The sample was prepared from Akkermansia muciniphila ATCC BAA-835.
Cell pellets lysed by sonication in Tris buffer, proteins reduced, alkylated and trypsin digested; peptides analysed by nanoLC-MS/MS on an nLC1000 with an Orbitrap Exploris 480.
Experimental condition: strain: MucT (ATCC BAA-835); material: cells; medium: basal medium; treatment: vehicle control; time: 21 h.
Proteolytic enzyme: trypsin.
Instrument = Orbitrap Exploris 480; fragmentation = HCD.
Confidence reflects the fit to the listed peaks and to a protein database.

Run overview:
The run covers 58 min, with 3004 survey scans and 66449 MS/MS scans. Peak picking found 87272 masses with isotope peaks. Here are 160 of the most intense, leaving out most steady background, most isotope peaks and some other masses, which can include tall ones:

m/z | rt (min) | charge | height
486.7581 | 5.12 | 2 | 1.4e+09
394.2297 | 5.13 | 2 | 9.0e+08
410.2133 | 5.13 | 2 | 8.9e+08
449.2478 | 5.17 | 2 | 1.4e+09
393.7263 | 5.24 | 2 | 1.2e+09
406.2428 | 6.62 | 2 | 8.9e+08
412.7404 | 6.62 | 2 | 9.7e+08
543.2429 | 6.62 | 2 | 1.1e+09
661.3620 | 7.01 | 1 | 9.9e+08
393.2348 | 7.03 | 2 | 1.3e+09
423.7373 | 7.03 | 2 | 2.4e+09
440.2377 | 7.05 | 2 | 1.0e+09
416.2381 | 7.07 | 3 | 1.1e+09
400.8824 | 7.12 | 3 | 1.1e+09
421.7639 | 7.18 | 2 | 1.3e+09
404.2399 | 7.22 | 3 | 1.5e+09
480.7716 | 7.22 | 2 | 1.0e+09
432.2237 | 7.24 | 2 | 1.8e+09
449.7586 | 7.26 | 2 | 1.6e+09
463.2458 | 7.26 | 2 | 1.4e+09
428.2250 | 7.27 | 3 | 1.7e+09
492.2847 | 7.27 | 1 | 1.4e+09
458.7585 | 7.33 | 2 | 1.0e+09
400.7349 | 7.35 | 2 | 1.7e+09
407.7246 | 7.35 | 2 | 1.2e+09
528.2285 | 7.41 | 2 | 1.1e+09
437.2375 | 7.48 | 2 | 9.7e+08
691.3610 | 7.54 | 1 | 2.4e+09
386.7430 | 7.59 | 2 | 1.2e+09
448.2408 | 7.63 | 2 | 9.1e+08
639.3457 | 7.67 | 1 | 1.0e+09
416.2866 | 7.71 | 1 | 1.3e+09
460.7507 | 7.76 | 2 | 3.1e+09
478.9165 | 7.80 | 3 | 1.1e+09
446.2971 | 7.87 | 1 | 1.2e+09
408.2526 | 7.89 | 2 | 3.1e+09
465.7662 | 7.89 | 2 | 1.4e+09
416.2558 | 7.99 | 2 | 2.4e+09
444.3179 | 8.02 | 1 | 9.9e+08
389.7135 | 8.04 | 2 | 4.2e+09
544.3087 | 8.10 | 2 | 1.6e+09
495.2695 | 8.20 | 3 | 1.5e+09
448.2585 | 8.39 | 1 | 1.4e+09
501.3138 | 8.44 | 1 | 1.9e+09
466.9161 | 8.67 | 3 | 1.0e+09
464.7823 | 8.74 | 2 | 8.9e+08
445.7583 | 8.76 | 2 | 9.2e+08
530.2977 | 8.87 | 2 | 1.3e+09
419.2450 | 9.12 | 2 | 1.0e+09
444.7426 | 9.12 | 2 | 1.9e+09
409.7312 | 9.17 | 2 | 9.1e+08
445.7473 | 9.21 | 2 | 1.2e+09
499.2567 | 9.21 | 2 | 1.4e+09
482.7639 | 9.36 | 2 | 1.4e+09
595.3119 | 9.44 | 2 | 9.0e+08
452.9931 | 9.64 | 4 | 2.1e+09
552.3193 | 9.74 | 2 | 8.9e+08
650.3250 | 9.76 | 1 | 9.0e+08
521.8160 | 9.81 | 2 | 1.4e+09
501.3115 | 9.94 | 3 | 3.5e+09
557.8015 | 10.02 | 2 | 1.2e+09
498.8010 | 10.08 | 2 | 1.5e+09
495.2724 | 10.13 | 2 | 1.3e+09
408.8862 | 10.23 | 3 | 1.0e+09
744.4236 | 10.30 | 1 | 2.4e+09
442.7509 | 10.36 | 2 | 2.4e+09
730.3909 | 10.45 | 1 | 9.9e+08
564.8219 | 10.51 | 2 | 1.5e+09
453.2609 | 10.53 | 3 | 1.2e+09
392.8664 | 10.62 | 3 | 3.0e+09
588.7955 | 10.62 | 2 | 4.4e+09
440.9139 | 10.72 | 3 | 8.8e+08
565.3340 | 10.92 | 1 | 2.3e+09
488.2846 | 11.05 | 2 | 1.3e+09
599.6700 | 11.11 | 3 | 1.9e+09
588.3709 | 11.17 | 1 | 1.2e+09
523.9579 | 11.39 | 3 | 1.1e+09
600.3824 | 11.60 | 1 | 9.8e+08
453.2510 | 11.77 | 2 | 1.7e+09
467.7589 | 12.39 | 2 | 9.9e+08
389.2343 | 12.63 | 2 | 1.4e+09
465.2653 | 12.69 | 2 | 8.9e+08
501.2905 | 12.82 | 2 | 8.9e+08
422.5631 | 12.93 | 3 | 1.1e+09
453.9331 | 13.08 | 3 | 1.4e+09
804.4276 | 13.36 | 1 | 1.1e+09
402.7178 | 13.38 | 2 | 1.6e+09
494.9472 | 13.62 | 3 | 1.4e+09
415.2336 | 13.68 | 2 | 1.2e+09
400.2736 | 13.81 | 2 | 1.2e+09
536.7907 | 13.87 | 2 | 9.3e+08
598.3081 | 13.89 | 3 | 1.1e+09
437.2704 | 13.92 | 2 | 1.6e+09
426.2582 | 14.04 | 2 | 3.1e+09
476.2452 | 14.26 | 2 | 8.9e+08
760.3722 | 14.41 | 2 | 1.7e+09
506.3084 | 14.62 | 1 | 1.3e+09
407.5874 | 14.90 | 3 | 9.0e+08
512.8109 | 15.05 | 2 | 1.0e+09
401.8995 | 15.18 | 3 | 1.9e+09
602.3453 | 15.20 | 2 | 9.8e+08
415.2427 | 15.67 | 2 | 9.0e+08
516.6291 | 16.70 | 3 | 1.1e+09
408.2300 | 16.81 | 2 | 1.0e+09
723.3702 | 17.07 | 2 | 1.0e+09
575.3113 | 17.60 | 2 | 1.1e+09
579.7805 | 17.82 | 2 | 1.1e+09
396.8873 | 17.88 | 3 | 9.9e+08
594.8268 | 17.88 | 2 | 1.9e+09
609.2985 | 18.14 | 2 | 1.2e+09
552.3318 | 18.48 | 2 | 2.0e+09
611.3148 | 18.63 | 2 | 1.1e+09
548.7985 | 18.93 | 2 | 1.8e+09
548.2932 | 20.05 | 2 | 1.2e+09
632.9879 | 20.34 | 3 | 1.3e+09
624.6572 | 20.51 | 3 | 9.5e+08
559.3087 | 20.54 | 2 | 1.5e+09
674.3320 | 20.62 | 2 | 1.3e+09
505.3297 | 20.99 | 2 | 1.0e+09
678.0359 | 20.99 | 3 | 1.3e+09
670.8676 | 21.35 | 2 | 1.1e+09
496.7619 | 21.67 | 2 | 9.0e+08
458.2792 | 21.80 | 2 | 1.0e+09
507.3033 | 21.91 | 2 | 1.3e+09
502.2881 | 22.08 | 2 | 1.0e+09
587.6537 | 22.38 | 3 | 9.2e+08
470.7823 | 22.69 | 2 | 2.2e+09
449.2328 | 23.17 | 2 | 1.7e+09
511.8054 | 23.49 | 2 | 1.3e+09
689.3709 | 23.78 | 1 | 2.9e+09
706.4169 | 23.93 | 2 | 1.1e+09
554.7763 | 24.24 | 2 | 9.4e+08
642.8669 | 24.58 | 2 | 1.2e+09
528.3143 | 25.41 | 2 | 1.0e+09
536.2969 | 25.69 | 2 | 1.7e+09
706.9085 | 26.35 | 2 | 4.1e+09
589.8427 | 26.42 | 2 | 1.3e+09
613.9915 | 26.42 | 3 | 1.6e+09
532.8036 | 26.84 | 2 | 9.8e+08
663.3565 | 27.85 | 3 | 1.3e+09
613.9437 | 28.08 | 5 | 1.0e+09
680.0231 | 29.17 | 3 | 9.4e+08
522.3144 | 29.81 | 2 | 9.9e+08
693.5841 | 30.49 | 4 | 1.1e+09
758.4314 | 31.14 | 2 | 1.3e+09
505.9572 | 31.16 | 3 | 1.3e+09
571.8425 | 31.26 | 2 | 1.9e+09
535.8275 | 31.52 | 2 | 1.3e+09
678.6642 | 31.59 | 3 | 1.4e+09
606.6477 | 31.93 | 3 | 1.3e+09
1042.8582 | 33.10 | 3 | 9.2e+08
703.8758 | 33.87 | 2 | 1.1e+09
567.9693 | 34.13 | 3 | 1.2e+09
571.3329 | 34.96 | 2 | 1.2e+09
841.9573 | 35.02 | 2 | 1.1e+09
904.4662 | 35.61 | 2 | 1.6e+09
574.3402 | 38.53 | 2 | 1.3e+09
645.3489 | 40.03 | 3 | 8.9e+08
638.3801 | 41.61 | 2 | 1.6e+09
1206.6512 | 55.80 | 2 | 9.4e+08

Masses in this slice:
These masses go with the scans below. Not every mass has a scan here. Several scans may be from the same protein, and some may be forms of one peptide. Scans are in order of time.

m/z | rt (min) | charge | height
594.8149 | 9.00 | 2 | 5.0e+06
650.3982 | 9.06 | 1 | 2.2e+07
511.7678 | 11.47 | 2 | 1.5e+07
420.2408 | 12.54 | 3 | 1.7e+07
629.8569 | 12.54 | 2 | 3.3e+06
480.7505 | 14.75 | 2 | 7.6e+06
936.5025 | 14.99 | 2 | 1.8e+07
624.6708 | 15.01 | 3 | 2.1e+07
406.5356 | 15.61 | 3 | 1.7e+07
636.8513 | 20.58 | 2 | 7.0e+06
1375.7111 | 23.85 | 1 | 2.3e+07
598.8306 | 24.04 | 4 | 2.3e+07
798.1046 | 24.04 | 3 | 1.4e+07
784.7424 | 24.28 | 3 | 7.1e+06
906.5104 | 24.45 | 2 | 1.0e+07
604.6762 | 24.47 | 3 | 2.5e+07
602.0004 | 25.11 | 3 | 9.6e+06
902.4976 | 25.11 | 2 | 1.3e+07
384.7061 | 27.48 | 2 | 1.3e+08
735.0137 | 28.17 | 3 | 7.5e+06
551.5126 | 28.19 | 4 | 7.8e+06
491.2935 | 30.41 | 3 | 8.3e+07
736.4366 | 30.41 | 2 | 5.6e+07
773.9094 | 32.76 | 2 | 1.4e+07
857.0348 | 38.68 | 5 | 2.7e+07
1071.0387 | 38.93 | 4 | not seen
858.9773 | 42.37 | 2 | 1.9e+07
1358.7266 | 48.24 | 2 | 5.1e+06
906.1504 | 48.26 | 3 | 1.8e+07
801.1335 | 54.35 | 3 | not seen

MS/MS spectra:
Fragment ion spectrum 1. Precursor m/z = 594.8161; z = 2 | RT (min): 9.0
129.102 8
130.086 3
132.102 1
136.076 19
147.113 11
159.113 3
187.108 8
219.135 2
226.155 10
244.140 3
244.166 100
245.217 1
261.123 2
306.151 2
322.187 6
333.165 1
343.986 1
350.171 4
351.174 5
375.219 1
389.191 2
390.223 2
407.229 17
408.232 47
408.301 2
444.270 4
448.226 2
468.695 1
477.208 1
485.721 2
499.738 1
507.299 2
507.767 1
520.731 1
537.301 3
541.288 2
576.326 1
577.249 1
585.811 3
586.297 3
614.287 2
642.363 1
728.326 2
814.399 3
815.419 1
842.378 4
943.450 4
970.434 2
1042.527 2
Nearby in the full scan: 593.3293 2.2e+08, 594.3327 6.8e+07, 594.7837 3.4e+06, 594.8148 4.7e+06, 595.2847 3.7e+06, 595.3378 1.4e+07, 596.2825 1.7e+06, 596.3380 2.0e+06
Ions assigned: 147.113 = y1 | 375.219 = y3 | 444.270 = y7++ | 537.301 = y9++ | 586.297 = b5 | 814.399 = b7 | 943.450 = b8 | 1042.527 = b9 | 129.102 = y1-H2O | 130.086 = y1-NH3 | 585.811 = precursor-H2O++
Top hit: DADKRLDEVK, probability 0.90

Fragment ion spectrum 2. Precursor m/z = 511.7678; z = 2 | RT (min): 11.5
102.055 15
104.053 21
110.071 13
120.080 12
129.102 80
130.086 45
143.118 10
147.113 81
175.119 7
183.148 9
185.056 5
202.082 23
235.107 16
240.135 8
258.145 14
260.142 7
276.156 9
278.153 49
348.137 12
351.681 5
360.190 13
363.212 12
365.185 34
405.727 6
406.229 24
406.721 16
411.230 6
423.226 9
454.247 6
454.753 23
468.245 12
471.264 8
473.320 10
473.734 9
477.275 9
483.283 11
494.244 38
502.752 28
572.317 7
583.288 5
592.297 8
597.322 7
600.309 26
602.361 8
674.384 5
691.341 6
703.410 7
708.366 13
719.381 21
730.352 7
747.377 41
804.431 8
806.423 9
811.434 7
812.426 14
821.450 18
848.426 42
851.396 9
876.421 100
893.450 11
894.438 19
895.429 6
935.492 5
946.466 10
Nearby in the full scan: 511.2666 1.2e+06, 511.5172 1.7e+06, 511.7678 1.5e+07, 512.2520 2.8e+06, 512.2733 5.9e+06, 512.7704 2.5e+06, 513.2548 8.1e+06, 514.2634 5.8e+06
Ions assigned: 147.113 = y1 | 276.156 = y2 | 423.226 = y3 | 708.366 = y5 | 821.450 = y6 | 411.230 = y6++ | 935.492 = y7 | 468.245 = y7++ | 202.082 = b2 | 471.264 = b4 | 600.309 = b5 | 747.377 = b6 | 876.421 = b7 | 129.102 = y1-H2O | 130.086 = y1-NH3 | 258.145 = y2-H2O | 691.341 = y5-NH3 | 804.431 = y6-NH3 | 185.056 = b2-NH3 | 583.288 = b5-NH3 | 730.352 = b6-NH3 | 365.185 = b6-H2O++ | 572.317 = a5 | 719.381 = a6 | 848.426 = a7 | 102.055 = immonium E | 120.080 = immonium F
Top hit: SNIREFEK, probability 0.99

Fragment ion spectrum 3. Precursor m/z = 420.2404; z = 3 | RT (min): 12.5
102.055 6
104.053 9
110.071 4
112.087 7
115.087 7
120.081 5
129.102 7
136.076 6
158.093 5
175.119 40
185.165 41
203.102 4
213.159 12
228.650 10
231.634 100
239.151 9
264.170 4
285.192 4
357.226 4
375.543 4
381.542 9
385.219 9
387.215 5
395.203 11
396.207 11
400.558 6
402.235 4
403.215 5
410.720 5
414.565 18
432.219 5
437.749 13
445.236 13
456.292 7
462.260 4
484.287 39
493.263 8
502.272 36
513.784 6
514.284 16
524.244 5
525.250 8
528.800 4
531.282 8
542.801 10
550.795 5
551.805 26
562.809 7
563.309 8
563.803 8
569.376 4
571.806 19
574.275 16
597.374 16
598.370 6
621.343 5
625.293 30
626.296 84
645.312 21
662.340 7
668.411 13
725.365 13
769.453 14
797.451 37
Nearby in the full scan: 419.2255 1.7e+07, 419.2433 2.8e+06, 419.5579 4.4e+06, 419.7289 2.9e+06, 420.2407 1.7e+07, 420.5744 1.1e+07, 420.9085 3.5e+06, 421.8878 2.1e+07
Ions assigned: 175.119 = y1 | 462.260 = y3 | 231.634 = y3++ | 662.340 = y5 | 437.749 = y7++ | 502.272 = y8++ | 387.215 = y9+++ | 385.219 = b3 | 484.287 = b4 | 597.374 = b5 | 668.411 = b6 | 797.451 = b7 | 542.801 = b9++ | 158.093 = y1-NH3 | 445.236 = y3-NH3 | 574.275 = y4-NH3 | 645.312 = y5-NH3 | 493.263 = y8-H2O++ | 571.806 = y9-NH3++ | 239.151 = b2-NH3 | 120.081 = b2-NH3++ | 357.226 = a3 | 456.292 = a4 | 569.376 = a5 | 769.453 = a7 | 414.565 = precursor-NH3+++ | 185.165 = internal VI-CO | 213.159 = internal VI | 102.055 = immonium E | 104.053 = immonium M | 112.087 = immonium R-NH3
Top hit: VREVIAEMRR, probability 0.99

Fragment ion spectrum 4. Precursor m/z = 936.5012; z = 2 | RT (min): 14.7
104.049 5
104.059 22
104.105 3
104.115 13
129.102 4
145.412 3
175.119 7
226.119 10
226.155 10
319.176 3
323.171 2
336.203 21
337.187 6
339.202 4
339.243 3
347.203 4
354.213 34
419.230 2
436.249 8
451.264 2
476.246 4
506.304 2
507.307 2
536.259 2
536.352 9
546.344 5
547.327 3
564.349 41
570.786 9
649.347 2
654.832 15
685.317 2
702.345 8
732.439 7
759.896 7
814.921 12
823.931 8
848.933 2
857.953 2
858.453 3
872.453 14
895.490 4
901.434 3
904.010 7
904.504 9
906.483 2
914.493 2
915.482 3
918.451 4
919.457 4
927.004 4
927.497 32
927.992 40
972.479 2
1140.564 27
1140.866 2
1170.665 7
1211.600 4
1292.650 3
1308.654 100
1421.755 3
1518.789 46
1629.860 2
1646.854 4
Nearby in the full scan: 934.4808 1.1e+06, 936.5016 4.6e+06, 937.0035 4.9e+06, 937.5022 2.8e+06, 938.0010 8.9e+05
Ions assigned: 175.119 = y1 | 347.203 = y3 | 476.246 = y4 | 702.345 = y6 | 901.434 = y8 | 972.479 = y9 | 1140.564 = y11 | 570.786 = y11++ | 1211.600 = y12 | 1308.654 = y13 | 654.832 = y13++ | 1518.789 = y15 | 759.896 = y15++ | 1646.854 = y16 | 823.931 = y16++ | 872.453 = y17++ | 226.155 = b2 | 354.213 = b3 | 451.264 = b4 | 564.349 = b5 | 732.439 = b7 | 1170.665 = b12 | 685.317 = y6-NH3 | 814.921 = y16-H2O++ | 336.203 = b3-H2O | 337.187 = b3-NH3 | 546.344 = b5-H2O | 547.327 = b5-NH3 | 536.352 = a5 | 927.497 = precursor-H2O++ | 927.992 = precursor-NH3++ | 226.119 = internal PQ | 323.171 = internal PQP | 339.202 = internal QPI
Top hit: KPQPIPAPAAAQPEETAR, probability 0.99

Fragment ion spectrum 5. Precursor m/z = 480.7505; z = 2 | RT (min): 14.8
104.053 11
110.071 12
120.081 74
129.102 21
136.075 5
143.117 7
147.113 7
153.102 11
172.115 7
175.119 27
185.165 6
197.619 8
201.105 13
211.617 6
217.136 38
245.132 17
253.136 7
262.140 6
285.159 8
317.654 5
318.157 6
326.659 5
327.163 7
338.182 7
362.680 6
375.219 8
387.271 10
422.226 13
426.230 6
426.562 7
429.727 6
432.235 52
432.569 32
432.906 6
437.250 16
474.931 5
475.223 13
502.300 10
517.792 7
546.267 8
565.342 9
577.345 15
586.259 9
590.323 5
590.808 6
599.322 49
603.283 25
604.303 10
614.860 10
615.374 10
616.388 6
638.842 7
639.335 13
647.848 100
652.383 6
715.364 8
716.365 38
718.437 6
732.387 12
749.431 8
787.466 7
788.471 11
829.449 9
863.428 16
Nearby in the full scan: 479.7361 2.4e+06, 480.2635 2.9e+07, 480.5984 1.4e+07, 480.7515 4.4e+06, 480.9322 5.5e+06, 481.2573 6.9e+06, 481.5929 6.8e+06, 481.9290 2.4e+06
Ions assigned: 175.119 = y1 | 475.223 = y4 | 603.283 = y5 | 716.365 = y6 | 829.449 = y7 | 245.132 = b2 | 586.259 = y5-NH3 | 217.136 = a2 | 104.053 = immonium M
Top hit: MLIQNADR, probability 0.99
Probable co-eluting peptide: RAGHTEATIDLVR/3 at m/z 480.26, with 387.271 = y3 | 422.226 = b4 | 502.300 = y4 | 787.466 = y7

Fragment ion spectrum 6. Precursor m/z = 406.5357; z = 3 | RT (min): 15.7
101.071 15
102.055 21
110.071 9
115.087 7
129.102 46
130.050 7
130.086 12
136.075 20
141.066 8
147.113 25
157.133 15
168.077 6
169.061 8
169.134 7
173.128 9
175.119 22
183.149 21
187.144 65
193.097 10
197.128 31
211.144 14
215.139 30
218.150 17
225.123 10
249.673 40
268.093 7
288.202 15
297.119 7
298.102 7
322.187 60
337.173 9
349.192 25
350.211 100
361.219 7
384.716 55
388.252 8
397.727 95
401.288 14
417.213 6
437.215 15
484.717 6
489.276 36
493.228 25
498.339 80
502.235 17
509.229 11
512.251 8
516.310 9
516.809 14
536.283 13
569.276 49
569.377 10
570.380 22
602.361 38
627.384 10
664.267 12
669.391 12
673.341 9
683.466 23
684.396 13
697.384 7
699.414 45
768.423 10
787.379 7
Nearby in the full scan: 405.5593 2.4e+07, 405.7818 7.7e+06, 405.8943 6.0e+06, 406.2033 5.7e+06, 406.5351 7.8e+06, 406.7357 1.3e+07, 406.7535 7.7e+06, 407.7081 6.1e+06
Ions assigned: 175.119 = y1 | 322.187 = y2 | 437.215 = y3 | 536.283 = y4 | 673.341 = y5 | 337.173 = y5++ | 787.379 = y6 | 502.235 = y8++ | 215.139 = b2 | 493.228 = y8-H2O++ | 197.128 = b2-H2O | 187.144 = a2 | 102.055 = immonium E | 110.071 = immonium H
Top hit: TLESNHVDFR, probability 0.99

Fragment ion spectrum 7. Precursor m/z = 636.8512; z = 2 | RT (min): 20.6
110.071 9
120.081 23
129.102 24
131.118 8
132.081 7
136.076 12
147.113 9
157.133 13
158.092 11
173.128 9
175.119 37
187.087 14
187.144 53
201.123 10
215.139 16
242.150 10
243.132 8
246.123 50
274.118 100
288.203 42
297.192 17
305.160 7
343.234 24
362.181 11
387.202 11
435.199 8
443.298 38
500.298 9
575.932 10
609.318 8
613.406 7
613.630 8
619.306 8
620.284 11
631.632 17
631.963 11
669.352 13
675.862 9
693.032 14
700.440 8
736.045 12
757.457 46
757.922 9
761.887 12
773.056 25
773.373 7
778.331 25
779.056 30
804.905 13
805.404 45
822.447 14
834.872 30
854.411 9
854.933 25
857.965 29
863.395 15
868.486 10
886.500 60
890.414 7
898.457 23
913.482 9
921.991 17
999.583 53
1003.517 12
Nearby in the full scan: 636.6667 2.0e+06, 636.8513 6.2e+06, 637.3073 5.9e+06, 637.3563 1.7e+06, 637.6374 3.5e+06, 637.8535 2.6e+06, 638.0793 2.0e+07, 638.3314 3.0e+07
Ions assigned: 147.113 = y1 | 443.298 = y4 | 613.406 = y6 | 700.440 = y7 | 757.457 = y8 | 886.500 = y9 | 999.583 = y10 | 500.298 = y10++ | 274.118 = b2 | 387.202 = b3 | 129.102 = y1-H2O | 868.486 = y9-H2O | 246.123 = a2 | 297.192 = internal PAK
Top hit: SWIEGSGLPAKK, probability 0.99

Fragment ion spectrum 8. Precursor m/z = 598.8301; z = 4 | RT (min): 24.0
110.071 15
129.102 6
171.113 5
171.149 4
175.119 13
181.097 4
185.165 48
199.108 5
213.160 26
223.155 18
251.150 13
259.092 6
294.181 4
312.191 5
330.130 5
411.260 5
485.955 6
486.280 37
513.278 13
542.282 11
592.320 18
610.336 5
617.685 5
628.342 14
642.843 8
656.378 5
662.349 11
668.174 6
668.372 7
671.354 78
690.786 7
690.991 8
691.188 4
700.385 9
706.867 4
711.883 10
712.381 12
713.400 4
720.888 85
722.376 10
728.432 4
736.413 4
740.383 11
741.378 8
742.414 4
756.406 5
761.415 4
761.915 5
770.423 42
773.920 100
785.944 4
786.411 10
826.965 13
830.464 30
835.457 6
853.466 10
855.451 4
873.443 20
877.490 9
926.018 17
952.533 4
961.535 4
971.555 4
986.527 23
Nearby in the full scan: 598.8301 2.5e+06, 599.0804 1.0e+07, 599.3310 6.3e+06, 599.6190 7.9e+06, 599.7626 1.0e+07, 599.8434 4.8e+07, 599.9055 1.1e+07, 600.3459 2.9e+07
Ions assigned: 175.119 = y1 | 971.555 = y7 | 486.280 = y7++ | 592.320 = y9++ | 642.843 = y10++ | 671.354 = y11++ | 720.888 = y12++ | 770.423 = y13++ | 826.965 = y14++ | 877.490 = y15++ | 926.018 = y16++ | 617.685 = y16+++ | 961.535 = y17++ | 213.160 = b2 | 542.282 = b5 | 740.383 = b7 | 853.466 = b8 | 952.533 = b9 | 662.349 = y11-H2O++ | 711.883 = y12-H2O++ | 712.381 = y12-NH3++ | 761.415 = y13-H2O++ | 761.915 = y13-NH3++ | 722.376 = b7-H2O | 835.457 = b8-H2O | 185.165 = a2 | 171.113 = internal PT-CO | 181.097 = internal PT-H2O | 199.108 = internal PT | 259.092 = internal EE | 294.181 = internal PTL-H2O | 312.191 = internal PTL | 330.130 = internal EEA | 411.260 = internal PTLV | 110.071 = immonium H
Top hit: LVEEAPTLVVGTPDHVKEFRR, probability 0.99

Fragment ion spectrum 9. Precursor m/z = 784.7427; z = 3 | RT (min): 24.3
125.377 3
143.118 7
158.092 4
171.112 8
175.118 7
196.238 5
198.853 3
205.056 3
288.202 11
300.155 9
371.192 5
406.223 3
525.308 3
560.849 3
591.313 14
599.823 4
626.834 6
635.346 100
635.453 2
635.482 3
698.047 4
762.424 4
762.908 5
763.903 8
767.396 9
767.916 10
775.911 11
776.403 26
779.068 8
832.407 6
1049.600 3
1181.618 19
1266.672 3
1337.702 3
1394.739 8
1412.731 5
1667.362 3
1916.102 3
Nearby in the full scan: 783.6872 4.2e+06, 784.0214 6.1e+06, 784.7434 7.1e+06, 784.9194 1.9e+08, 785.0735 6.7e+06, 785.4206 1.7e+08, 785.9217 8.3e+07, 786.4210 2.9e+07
Ions assigned: none made
Top hit: no confident match

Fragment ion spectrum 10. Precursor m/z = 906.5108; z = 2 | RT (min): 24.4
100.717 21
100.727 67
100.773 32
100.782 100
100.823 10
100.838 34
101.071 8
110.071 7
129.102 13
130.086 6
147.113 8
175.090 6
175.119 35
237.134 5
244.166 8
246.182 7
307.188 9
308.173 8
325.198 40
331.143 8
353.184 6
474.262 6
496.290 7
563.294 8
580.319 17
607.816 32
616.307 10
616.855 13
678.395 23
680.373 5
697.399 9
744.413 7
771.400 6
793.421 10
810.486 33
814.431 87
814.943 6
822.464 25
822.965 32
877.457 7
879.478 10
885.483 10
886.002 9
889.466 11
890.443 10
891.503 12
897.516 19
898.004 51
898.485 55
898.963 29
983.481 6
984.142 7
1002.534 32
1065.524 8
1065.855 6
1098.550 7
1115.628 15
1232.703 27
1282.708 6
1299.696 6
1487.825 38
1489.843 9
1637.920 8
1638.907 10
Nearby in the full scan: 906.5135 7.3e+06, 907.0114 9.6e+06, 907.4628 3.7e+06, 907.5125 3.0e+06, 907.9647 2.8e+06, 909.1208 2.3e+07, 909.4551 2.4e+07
Ions assigned: 175.119 = y1 | 697.399 = y7 | 810.486 = y8 | 1232.703 = y12 | 616.855 = y12++ | 1487.825 = y15 | 744.413 = y15++ | 822.464 = y16++ | 325.198 = b3 | 580.319 = b6 | 1002.534 = b10 | 1115.628 = b11 | 1299.696 = b13 | 1637.920 = b17 | 496.290 = y5-NH3 | 680.373 = y7-NH3 | 307.188 = b3-H2O | 308.173 = b3-NH3 | 563.294 = b6-NH3 | 897.516 = precursor-H2O++ | 898.004 = precursor-NH3++ | 353.184 = internal PSAP | 822.965 = y16++ isotope
Top hit: APRPSAPPVELPSPAVAR, probability 0.90

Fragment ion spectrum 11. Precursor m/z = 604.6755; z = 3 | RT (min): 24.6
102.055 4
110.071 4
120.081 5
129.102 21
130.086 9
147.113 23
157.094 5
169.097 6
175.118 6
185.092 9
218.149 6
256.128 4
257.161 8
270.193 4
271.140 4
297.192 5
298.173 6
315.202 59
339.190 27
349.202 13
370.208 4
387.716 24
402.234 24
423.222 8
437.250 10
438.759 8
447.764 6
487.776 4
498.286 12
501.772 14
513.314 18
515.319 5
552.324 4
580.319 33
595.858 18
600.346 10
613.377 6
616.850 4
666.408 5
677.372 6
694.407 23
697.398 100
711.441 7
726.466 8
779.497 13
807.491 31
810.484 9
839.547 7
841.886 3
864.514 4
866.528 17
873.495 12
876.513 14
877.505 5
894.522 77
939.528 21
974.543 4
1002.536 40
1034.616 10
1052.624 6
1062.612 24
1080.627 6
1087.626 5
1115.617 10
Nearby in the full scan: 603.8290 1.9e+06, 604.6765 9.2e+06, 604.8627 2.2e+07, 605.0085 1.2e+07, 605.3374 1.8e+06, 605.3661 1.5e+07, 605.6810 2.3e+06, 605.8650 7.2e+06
The same neutral mass as scan 10, in a different charge state and at about the same time. The peaks in common include that scan's b6, b10, b11, y1, y7, y8 and y12++.
Ions assigned: 175.118 = y1 | 513.314 = y5 | 257.161 = y5++ | 600.346 = y6 | 697.398 = y7 | 349.202 = y7++ | 810.484 = y8 | 939.528 = y9 | 616.850 = y12++ | 169.097 = b2 | 580.319 = b6 | 677.372 = b7 | 339.190 = b7++ | 387.716 = b8++ | 873.495 = b9 | 437.250 = b9++ | 1002.536 = b10 | 501.772 = b10++ | 1115.617 = b11 | 552.324 = a6 | 974.543 = a10 | 1087.626 = a11 | 185.092 = internal PS | 256.128 = internal PSA | 298.173 = internal LPS | 423.222 = internal PPVE | 102.055 = immonium E
Top hit: APRPSAPPVELPSPAVAR, probability 0.99
Probable co-eluting peptide: RLPMPVLSPAK/2 at m/z 604.86, with 147.113 = y1 | 218.149 = y2 | 270.193 = b2 | 315.202 = y3 | 402.234 = y4 | 498.286 = b4 | 515.319 = y5 | 694.407 = b6 | 711.441 = y7 | 807.491 = b7 | 894.522 = b8 | 1062.612 = b10

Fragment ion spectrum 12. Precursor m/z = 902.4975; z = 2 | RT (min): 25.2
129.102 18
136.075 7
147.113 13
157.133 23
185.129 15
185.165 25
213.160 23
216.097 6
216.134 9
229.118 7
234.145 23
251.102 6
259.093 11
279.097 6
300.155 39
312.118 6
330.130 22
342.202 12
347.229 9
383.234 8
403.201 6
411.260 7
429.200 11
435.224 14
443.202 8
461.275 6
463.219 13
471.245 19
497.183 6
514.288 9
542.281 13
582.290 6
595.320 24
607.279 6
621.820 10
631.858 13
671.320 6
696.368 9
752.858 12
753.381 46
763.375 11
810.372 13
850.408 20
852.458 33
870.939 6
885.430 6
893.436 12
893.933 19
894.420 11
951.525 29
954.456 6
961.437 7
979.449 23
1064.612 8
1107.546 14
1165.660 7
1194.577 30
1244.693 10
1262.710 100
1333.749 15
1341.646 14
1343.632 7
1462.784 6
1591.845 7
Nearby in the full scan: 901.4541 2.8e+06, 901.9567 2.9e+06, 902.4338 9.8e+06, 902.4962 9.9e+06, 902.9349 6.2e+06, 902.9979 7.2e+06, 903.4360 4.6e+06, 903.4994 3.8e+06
Compared with scan 8, the neutral mass is about 588.31 Da lighter. Recurring here: scan 8's b2 and b5. Shifted by that mass, divided by the ion's charge: that scan's y16++ to 631.858 (y12++ here).
Ions assigned: 147.113 = y1 | 595.320 = y5 | 696.368 = y6 | 753.381 = y7 | 852.458 = y8 | 951.525 = y9 | 1064.612 = y10 | 1165.660 = y11 | 1262.710 = y12 | 631.858 = y12++ | 1333.749 = y13 | 1462.784 = y14 | 1591.845 = y15 | 213.160 = b2 | 342.202 = b3 | 471.245 = b4 | 542.281 = b5 | 129.102 = y1-H2O | 1244.693 = y12-H2O | 185.165 = a2 | 514.288 = a5 | 229.118 = internal VE | 259.093 = internal EE | 312.118 = internal EEA-H2O | 330.130 = internal EEA | 411.260 = internal PTLV | 429.200 = internal VEEA
Top hit: LVEEAPTLVVGTPDHVK, probability 0.99

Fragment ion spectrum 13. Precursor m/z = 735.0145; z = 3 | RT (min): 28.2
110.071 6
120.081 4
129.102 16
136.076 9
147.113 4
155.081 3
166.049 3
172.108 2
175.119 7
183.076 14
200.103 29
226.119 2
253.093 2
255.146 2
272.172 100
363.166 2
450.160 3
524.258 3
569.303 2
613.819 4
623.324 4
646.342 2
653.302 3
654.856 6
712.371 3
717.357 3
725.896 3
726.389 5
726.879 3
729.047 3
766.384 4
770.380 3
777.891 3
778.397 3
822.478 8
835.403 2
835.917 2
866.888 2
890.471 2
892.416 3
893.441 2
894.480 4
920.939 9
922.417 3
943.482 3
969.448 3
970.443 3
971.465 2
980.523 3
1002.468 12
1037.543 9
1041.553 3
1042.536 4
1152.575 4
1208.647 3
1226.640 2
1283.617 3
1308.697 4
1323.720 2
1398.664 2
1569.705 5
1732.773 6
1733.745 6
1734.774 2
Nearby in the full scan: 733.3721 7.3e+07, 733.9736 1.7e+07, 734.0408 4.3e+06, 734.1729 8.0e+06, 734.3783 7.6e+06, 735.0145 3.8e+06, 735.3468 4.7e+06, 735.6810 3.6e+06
Ions assigned: 175.119 = y1 | 272.172 = y2 | 524.258 = y4 | 653.302 = y5 | 766.384 = y6 | 894.480 = y7 | 1041.553 = y8 | 1308.697 = y11 | 654.856 = y11++ | 712.371 = y12++ | 777.891 = y13++ | 835.403 = y14++ | 920.939 = y16++ | 1002.468 = y17++ | 200.103 = b2 | 363.166 = b3 | 255.146 = y2-NH3 | 569.303 = y9-NH3++ | 646.342 = y11-NH3++ | 183.076 = b2-NH3 | 172.108 = a2 | 155.081 = internal GP | 253.093 = internal HD | 450.160 = internal YGND | 110.071 = immonium H | 120.081 = immonium F | 136.076 = immonium Y | 778.397 = y13++ isotope
Top hit: AQYGNDMDGPIFKLEHDPR, probability 0.99

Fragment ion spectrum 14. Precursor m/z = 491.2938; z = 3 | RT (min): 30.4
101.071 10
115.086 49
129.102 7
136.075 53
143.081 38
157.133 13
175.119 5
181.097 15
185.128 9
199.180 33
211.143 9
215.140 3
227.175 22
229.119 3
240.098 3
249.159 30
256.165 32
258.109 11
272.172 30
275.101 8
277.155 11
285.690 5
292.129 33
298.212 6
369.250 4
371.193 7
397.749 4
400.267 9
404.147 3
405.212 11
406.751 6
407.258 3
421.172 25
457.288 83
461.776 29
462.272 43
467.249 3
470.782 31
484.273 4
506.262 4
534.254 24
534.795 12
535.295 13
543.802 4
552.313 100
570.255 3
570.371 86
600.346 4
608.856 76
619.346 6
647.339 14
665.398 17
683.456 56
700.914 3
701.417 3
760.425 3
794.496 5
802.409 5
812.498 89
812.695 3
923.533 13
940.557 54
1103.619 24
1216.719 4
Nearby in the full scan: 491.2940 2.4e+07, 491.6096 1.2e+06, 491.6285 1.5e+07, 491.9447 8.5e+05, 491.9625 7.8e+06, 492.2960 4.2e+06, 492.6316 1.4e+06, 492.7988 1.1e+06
Ions assigned: 175.119 = y1 | 272.172 = y2 | 400.267 = y3 | 457.288 = y4 | 570.371 = y5 | 285.690 = y5++ | 683.456 = y6 | 812.498 = y7 | 406.751 = y7++ | 940.557 = y8 | 470.782 = y8++ | 1103.619 = y9 | 552.313 = y9++ | 608.856 = y10++ | 665.398 = y11++ | 700.914 = y12++ | 143.081 = b2 | 256.165 = b3 | 369.250 = b4 | 397.749 = y7-H2O++ | 923.533 = y8-NH3 | 461.776 = y8-H2O++ | 462.272 = y8-NH3++ | 543.802 = y9-NH3++ | 600.346 = y10-NH3++ | 115.086 = a2 | 157.133 = internal AI-CO | 185.128 = internal AI | 199.180 = internal IL-CO | 227.175 = internal IL | 240.098 = internal QE-H2O | 249.159 = internal LY-CO | 258.109 = internal QE | 277.155 = internal LY | 292.129 = internal YQ | 298.212 = internal AIL | 371.193 = internal QEI | 405.212 = internal LYQ | 421.172 = internal YQE | 484.273 = internal QEIL | 534.254 = internal LYQE | 101.071 = immonium Q | 136.075 = immonium Y | 701.417 = y12++ isotope
Top hit: AAILYQEILGKPR, probability 0.99

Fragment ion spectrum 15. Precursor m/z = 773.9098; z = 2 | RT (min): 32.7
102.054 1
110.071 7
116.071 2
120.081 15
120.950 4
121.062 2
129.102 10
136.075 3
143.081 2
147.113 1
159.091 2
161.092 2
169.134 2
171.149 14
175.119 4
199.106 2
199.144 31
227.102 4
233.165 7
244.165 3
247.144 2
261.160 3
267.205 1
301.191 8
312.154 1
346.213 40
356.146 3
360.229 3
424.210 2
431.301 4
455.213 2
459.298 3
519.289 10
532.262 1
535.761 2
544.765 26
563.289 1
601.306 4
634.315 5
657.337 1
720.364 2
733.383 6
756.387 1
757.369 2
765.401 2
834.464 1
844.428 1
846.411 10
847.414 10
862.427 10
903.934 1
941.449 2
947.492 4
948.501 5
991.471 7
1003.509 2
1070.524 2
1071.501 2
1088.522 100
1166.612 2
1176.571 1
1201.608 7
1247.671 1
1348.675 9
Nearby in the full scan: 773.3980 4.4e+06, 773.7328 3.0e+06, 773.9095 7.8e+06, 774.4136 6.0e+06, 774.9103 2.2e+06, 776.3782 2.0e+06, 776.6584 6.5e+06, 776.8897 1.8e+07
Ions assigned: 175.119 = y1 | 519.289 = y5 | 634.315 = y6 | 733.383 = y7 | 862.427 = y8 | 991.471 = y9 | 1088.522 = y10 | 544.765 = y10++ | 1201.608 = y11 | 601.306 = y11++ | 1348.675 = y12 | 199.144 = b2 | 346.213 = b3 | 459.298 = b4 | 1071.501 = y10-NH3 | 535.761 = y10-H2O++ | 171.149 = a2 | 431.301 = a4 | 765.401 = precursor-NH3++ | 199.106 = internal PE-CO | 227.102 = internal PE | 233.165 = internal FL-CO | 247.144 = internal VF | 261.160 = internal FL | 356.146 = internal PEE | 360.229 = internal VFL | 455.213 = internal PEEV | 102.054 = immonium E | 120.081 = immonium F
Top hit: VVFLPEEVDSSVAR, probability 0.99

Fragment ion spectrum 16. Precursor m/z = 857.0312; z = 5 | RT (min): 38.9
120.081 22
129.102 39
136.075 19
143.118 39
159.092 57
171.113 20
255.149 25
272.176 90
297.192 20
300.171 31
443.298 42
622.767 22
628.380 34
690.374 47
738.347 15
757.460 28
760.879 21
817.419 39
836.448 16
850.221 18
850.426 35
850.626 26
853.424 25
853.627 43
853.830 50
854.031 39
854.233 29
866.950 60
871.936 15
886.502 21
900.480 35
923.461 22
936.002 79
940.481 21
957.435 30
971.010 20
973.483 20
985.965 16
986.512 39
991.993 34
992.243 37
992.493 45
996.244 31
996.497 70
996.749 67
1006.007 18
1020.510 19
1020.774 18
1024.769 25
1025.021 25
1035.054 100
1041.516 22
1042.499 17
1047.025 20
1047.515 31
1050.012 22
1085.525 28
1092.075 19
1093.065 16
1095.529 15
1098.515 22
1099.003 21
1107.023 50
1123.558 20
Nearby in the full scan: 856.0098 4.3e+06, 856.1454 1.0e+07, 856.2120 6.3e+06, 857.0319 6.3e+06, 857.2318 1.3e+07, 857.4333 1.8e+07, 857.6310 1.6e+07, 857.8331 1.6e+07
Against scan 7, this peptide measures about 3008.43 Da heavier. Recurring here: scan 7's y4, y8 and y9.
Ions assigned: 443.298 = y4 | 757.460 = y8 | 886.502 = y9 | 900.480 = y16++ | 936.002 = y17++ | 1035.054 = y19++ | 690.374 = y19+++ | 1092.075 = y20++ | 300.171 = b2 | 985.965 = b16++ | 1107.023 = b18++ | 738.347 = b18+++ | 129.102 = y1-H2O | 1098.515 = b18-NH3++ | 272.176 = a2 | 853.424 = precursor-H2O^5 | 853.627 = precursor-NH3^5 | 297.192 = internal PAK | 136.075 = immonium Y | 159.092 = immonium W | 853.830 = precursor-NH3^5 isotope | 854.031 = precursor-NH3^5 2nd isotope | 854.233 = precursor-NH3^5 3rd isotope
Top hit: WLDEQGISYEDRHIVEQNPTAEELRSWIEGSGLPAKK, probability 0.90

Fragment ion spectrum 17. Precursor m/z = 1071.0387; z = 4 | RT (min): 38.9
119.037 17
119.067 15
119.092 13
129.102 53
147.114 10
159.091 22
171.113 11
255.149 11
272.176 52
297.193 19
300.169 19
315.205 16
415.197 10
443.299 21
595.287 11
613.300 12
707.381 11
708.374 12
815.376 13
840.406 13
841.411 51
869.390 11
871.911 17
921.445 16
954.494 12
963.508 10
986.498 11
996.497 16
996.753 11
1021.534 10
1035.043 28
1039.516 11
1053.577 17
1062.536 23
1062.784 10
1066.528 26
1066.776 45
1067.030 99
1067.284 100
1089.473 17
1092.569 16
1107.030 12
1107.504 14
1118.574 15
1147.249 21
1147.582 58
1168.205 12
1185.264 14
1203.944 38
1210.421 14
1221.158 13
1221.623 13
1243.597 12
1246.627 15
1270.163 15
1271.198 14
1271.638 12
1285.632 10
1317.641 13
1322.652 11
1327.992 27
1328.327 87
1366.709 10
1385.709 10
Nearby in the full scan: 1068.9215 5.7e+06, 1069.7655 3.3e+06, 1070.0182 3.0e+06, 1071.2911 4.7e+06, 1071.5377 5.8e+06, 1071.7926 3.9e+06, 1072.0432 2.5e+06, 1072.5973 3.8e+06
The same neutral mass as scan 16, at another charge and at about the same time. The peaks in common include scan 16's b2, b18++, y4 and y19++.
Ions assigned: 147.114 = y1 | 443.299 = y4 | 1035.043 = y19++ | 1270.163 = y23++ | 1147.249 = y30+++ | 1203.944 = y32+++ | 1246.627 = y33+++ | 1327.992 = y35+++ | 300.169 = b2 | 415.197 = b3 | 815.376 = b13++ | 871.911 = b14++ | 921.445 = b15++ | 1107.030 = b18++ | 129.102 = y1-H2O | 1147.582 = y21-NH3++ | 272.176 = a2 | 1066.528 = precursor-H2O++++ | 1066.776 = precursor-NH3++++ | 297.193 = internal PAK | 159.091 = immonium W | 1067.030 = precursor-NH3++++ isotope | 1067.284 = precursor-NH3++++ 2nd isotope | 1328.327 = y35+++ isotope
Top hit: WLDEQGISYEDRHIVEQNPTAEELRSWIEGSGLPAKK, probability 0.90

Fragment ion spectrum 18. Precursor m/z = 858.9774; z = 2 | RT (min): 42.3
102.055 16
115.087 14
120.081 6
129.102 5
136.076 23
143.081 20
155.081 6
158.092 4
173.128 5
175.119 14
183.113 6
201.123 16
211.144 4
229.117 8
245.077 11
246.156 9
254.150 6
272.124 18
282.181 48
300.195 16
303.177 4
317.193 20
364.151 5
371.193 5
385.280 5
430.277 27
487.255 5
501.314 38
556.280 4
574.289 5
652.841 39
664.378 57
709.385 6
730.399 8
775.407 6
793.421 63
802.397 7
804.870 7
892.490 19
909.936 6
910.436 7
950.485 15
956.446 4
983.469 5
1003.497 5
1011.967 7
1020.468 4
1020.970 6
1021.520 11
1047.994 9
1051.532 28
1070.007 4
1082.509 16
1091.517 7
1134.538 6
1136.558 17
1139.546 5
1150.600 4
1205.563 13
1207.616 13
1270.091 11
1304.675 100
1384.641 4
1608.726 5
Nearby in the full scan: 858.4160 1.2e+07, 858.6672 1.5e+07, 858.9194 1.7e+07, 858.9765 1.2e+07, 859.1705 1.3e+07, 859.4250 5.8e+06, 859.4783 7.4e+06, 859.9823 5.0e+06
Ions assigned: 175.119 = y1 | 303.177 = y3 | 730.399 = y6 | 950.485 = y8 | 1051.532 = y9 | 1150.600 = y10 | 1207.616 = y11 | 1304.675 = y12 | 652.841 = y12++ | 709.385 = y13++ | 201.123 = b2 | 300.195 = b3 | 158.092 = y1-NH3 | 793.421 = y15-H2O++ | 183.113 = b2-H2O | 282.181 = b3-H2O | 173.128 = a2 | 155.081 = internal PG | 211.144 = internal LP | 254.150 = internal PGV | 136.076 = immonium Y
Top hit: LSVLPGVTGYWQIAGR, probability 0.99
Probable co-eluting peptide: AAEVQNNQDNHHHLPLFESIDEVEYAIAAR/4 at m/z 858.42, with 143.081 = b2 | 246.156 = y2 | 272.124 = b3 | 317.193 = y3 | 371.193 = b4 | 430.277 = y4 | 501.314 = y5 | 664.378 = y6 | 892.490 = y8 | 1136.558 = y10 | 1608.726 = b14

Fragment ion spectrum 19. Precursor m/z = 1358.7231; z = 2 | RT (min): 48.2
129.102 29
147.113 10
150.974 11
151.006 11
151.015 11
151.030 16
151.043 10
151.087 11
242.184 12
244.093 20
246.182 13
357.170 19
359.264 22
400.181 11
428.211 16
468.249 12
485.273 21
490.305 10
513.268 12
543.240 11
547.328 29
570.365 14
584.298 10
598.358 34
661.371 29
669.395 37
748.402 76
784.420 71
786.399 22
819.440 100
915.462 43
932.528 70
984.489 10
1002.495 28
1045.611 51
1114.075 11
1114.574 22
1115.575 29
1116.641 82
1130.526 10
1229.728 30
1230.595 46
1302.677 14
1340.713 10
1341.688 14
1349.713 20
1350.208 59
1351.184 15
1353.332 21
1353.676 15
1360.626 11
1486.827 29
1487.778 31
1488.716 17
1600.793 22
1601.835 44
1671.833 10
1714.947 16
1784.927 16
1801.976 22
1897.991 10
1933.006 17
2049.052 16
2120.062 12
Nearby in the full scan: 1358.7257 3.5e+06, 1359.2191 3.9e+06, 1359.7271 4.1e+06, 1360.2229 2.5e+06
Ions assigned: 147.113 = y1 | 246.182 = y2 | 359.264 = y3 | 490.305 = y4 | 547.328 = y5 | 661.371 = y6 | 748.402 = y7 | 819.440 = y8 | 932.528 = y9 | 1045.611 = y10 | 1116.641 = y11 | 1229.728 = y12 | 1486.827 = y14 | 1601.835 = y15 | 1714.947 = y16 | 1801.976 = y17 | 1933.006 = y18 | 242.184 = b2 | 485.273 = b4 | 598.358 = b5 | 669.395 = b6 | 784.420 = b7 | 915.462 = b8 | 1002.495 = b9 | 1115.575 = b10 | 1230.595 = b11 | 1600.793 = b14 | 1671.833 = b15 | 1784.927 = b16 | 1897.991 = b17 | 1114.075 = b21++ | 129.102 = y1-H2O | 468.249 = b4-NH3 | 984.489 = b9-H2O | 570.365 = a5 | 1349.713 = precursor-H2O++ | 1350.208 = precursor-NH3++ | 244.093 = internal DQ | 428.211 = internal DQLA | 1114.574 = b21++ isotope
Top hit: LKDQLADMSLDEQIALLASNGMLVK, probability 0.99

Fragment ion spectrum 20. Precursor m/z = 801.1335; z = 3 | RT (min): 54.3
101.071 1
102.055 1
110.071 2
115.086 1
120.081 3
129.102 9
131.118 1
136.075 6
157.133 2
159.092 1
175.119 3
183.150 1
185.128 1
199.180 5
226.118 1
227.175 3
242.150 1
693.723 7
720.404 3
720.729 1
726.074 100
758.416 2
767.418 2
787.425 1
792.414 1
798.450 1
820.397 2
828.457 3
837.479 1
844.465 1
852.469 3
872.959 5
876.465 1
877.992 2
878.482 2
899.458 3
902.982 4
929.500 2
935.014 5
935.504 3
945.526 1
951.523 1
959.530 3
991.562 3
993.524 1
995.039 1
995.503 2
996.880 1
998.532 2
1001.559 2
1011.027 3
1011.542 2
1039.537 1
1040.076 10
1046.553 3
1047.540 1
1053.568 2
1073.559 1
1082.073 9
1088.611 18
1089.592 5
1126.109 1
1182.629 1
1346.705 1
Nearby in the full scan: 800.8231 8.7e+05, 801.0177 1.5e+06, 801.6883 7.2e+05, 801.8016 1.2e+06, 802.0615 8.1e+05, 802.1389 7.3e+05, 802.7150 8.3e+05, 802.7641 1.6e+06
Ions assigned: none made
Top hit: unknown

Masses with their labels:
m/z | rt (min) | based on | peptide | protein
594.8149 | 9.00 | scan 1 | DADKRLDEVK | Exopolysaccharide biosynthesis polyprenyl glycosylphosphotransferase (B2UQR5)
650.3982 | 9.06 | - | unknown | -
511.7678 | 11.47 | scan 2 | SNIREFEK | Exopolysaccharide biosynthesis polyprenyl glycosylphosphotransferase (B2UQR5)
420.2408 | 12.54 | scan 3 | VREVIAEMRR | Uncharacterized protein (B2UQ17)
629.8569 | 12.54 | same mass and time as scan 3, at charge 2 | VREVIAEMRR | Uncharacterized protein (B2UQ17)
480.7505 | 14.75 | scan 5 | MLIQNADR | Exopolysaccharide biosynthesis polyprenyl glycosylphosphotransferase (B2UQR5)
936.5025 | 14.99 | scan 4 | KPQPIPAPAAAQPEETAR | Uncharacterized protein (B2UQ17)
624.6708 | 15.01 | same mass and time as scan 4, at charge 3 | KPQPIPAPAAAQPEETAR | Uncharacterized protein (B2UQ17)
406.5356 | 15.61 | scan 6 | TLESNHVDFR | Exopolysaccharide biosynthesis polyprenyl glycosylphosphotransferase (B2UQR5)
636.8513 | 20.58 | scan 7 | SWIEGSGLPAKK | Arsenate reductase and related (B2UMD1)
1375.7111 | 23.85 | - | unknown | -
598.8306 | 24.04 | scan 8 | LVEEAPTLVVGTPDHVKEFRR | Exopolysaccharide biosynthesis polyprenyl glycosylphosphotransferase (B2UQR5)
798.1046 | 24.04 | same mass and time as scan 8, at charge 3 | LVEEAPTLVVGTPDHVKEFRR | Exopolysaccharide biosynthesis polyprenyl glycosylphosphotransferase (B2UQR5)
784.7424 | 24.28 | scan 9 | unknown | -
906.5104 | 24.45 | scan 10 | APRPSAPPVELPSPAVAR | Uncharacterized protein (B2UQ17)
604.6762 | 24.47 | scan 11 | APRPSAPPVELPSPAVAR | Uncharacterized protein (B2UQ17)
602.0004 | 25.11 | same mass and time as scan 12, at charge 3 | LVEEAPTLVVGTPDHVK | Exopolysaccharide biosynthesis polyprenyl glycosylphosphotransferase (B2UQR5)
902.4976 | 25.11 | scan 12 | LVEEAPTLVVGTPDHVK | Exopolysaccharide biosynthesis polyprenyl glycosylphosphotransferase (B2UQR5)
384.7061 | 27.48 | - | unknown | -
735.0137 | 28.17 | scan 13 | AQYGNDMDGPIFKLEHDPR | Exopolysaccharide biosynthesis polyprenyl glycosylphosphotransferase (B2UQR5)
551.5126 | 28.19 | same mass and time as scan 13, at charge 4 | AQYGNDMDGPIFKLEHDPR | Exopolysaccharide biosynthesis polyprenyl glycosylphosphotransferase (B2UQR5)
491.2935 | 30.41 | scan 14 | AAILYQEILGKPR | Uncharacterized protein (B2UQ17)
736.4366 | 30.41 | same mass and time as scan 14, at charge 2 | AAILYQEILGKPR | Uncharacterized protein (B2UQ17)
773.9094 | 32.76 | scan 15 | VVFLPEEVDSSVAR | Exopolysaccharide biosynthesis polyprenyl glycosylphosphotransferase (B2UQR5)
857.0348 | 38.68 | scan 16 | WLDEQGISYEDRHIVEQNPTAEELRSWIEGSGLPAKK | Arsenate reductase and related (B2UMD1)
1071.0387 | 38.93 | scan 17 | WLDEQGISYEDRHIVEQNPTAEELRSWIEGSGLPAKK | Arsenate reductase and related (B2UMD1)
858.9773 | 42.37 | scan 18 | LSVLPGVTGYWQIAGR | Exopolysaccharide biosynthesis polyprenyl glycosylphosphotransferase (B2UQR5)
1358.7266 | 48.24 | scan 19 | LKDQLADMSLDEQIALLASNGMLVK | Arsenate reductase and related (B2UMD1)
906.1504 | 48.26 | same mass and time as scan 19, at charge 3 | LKDQLADMSLDEQIALLASNGMLVK | Arsenate reductase and related (B2UMD1)
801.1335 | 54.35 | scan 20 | unknown | -

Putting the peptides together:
- Scans 1, 2, 5, 6, 8, 12, 13, 15 and 18: 9 peptides of Exopolysaccharide biosynthesis polyprenyl glycosylphosphotransferase (Amuc_0968, B2UQR5). These scans cover residues 1-8, 136-166, 194-207, 320-348 and 400-423 of its 458 residues.
- Scans 3, 4, 10, 11 and 14: 4 peptides of Uncharacterized protein (Amuc_0715, B2UQ17). These scans cover residues 60-69, 85-120 and 191-203 of its 213 residues.
- Scans 7, 16, 17 and 19: 3 peptides of Arsenate reductase and related (Amuc_0237, B2UMD1). These scans cover residues 20-56 and 70-94 of its 119 residues.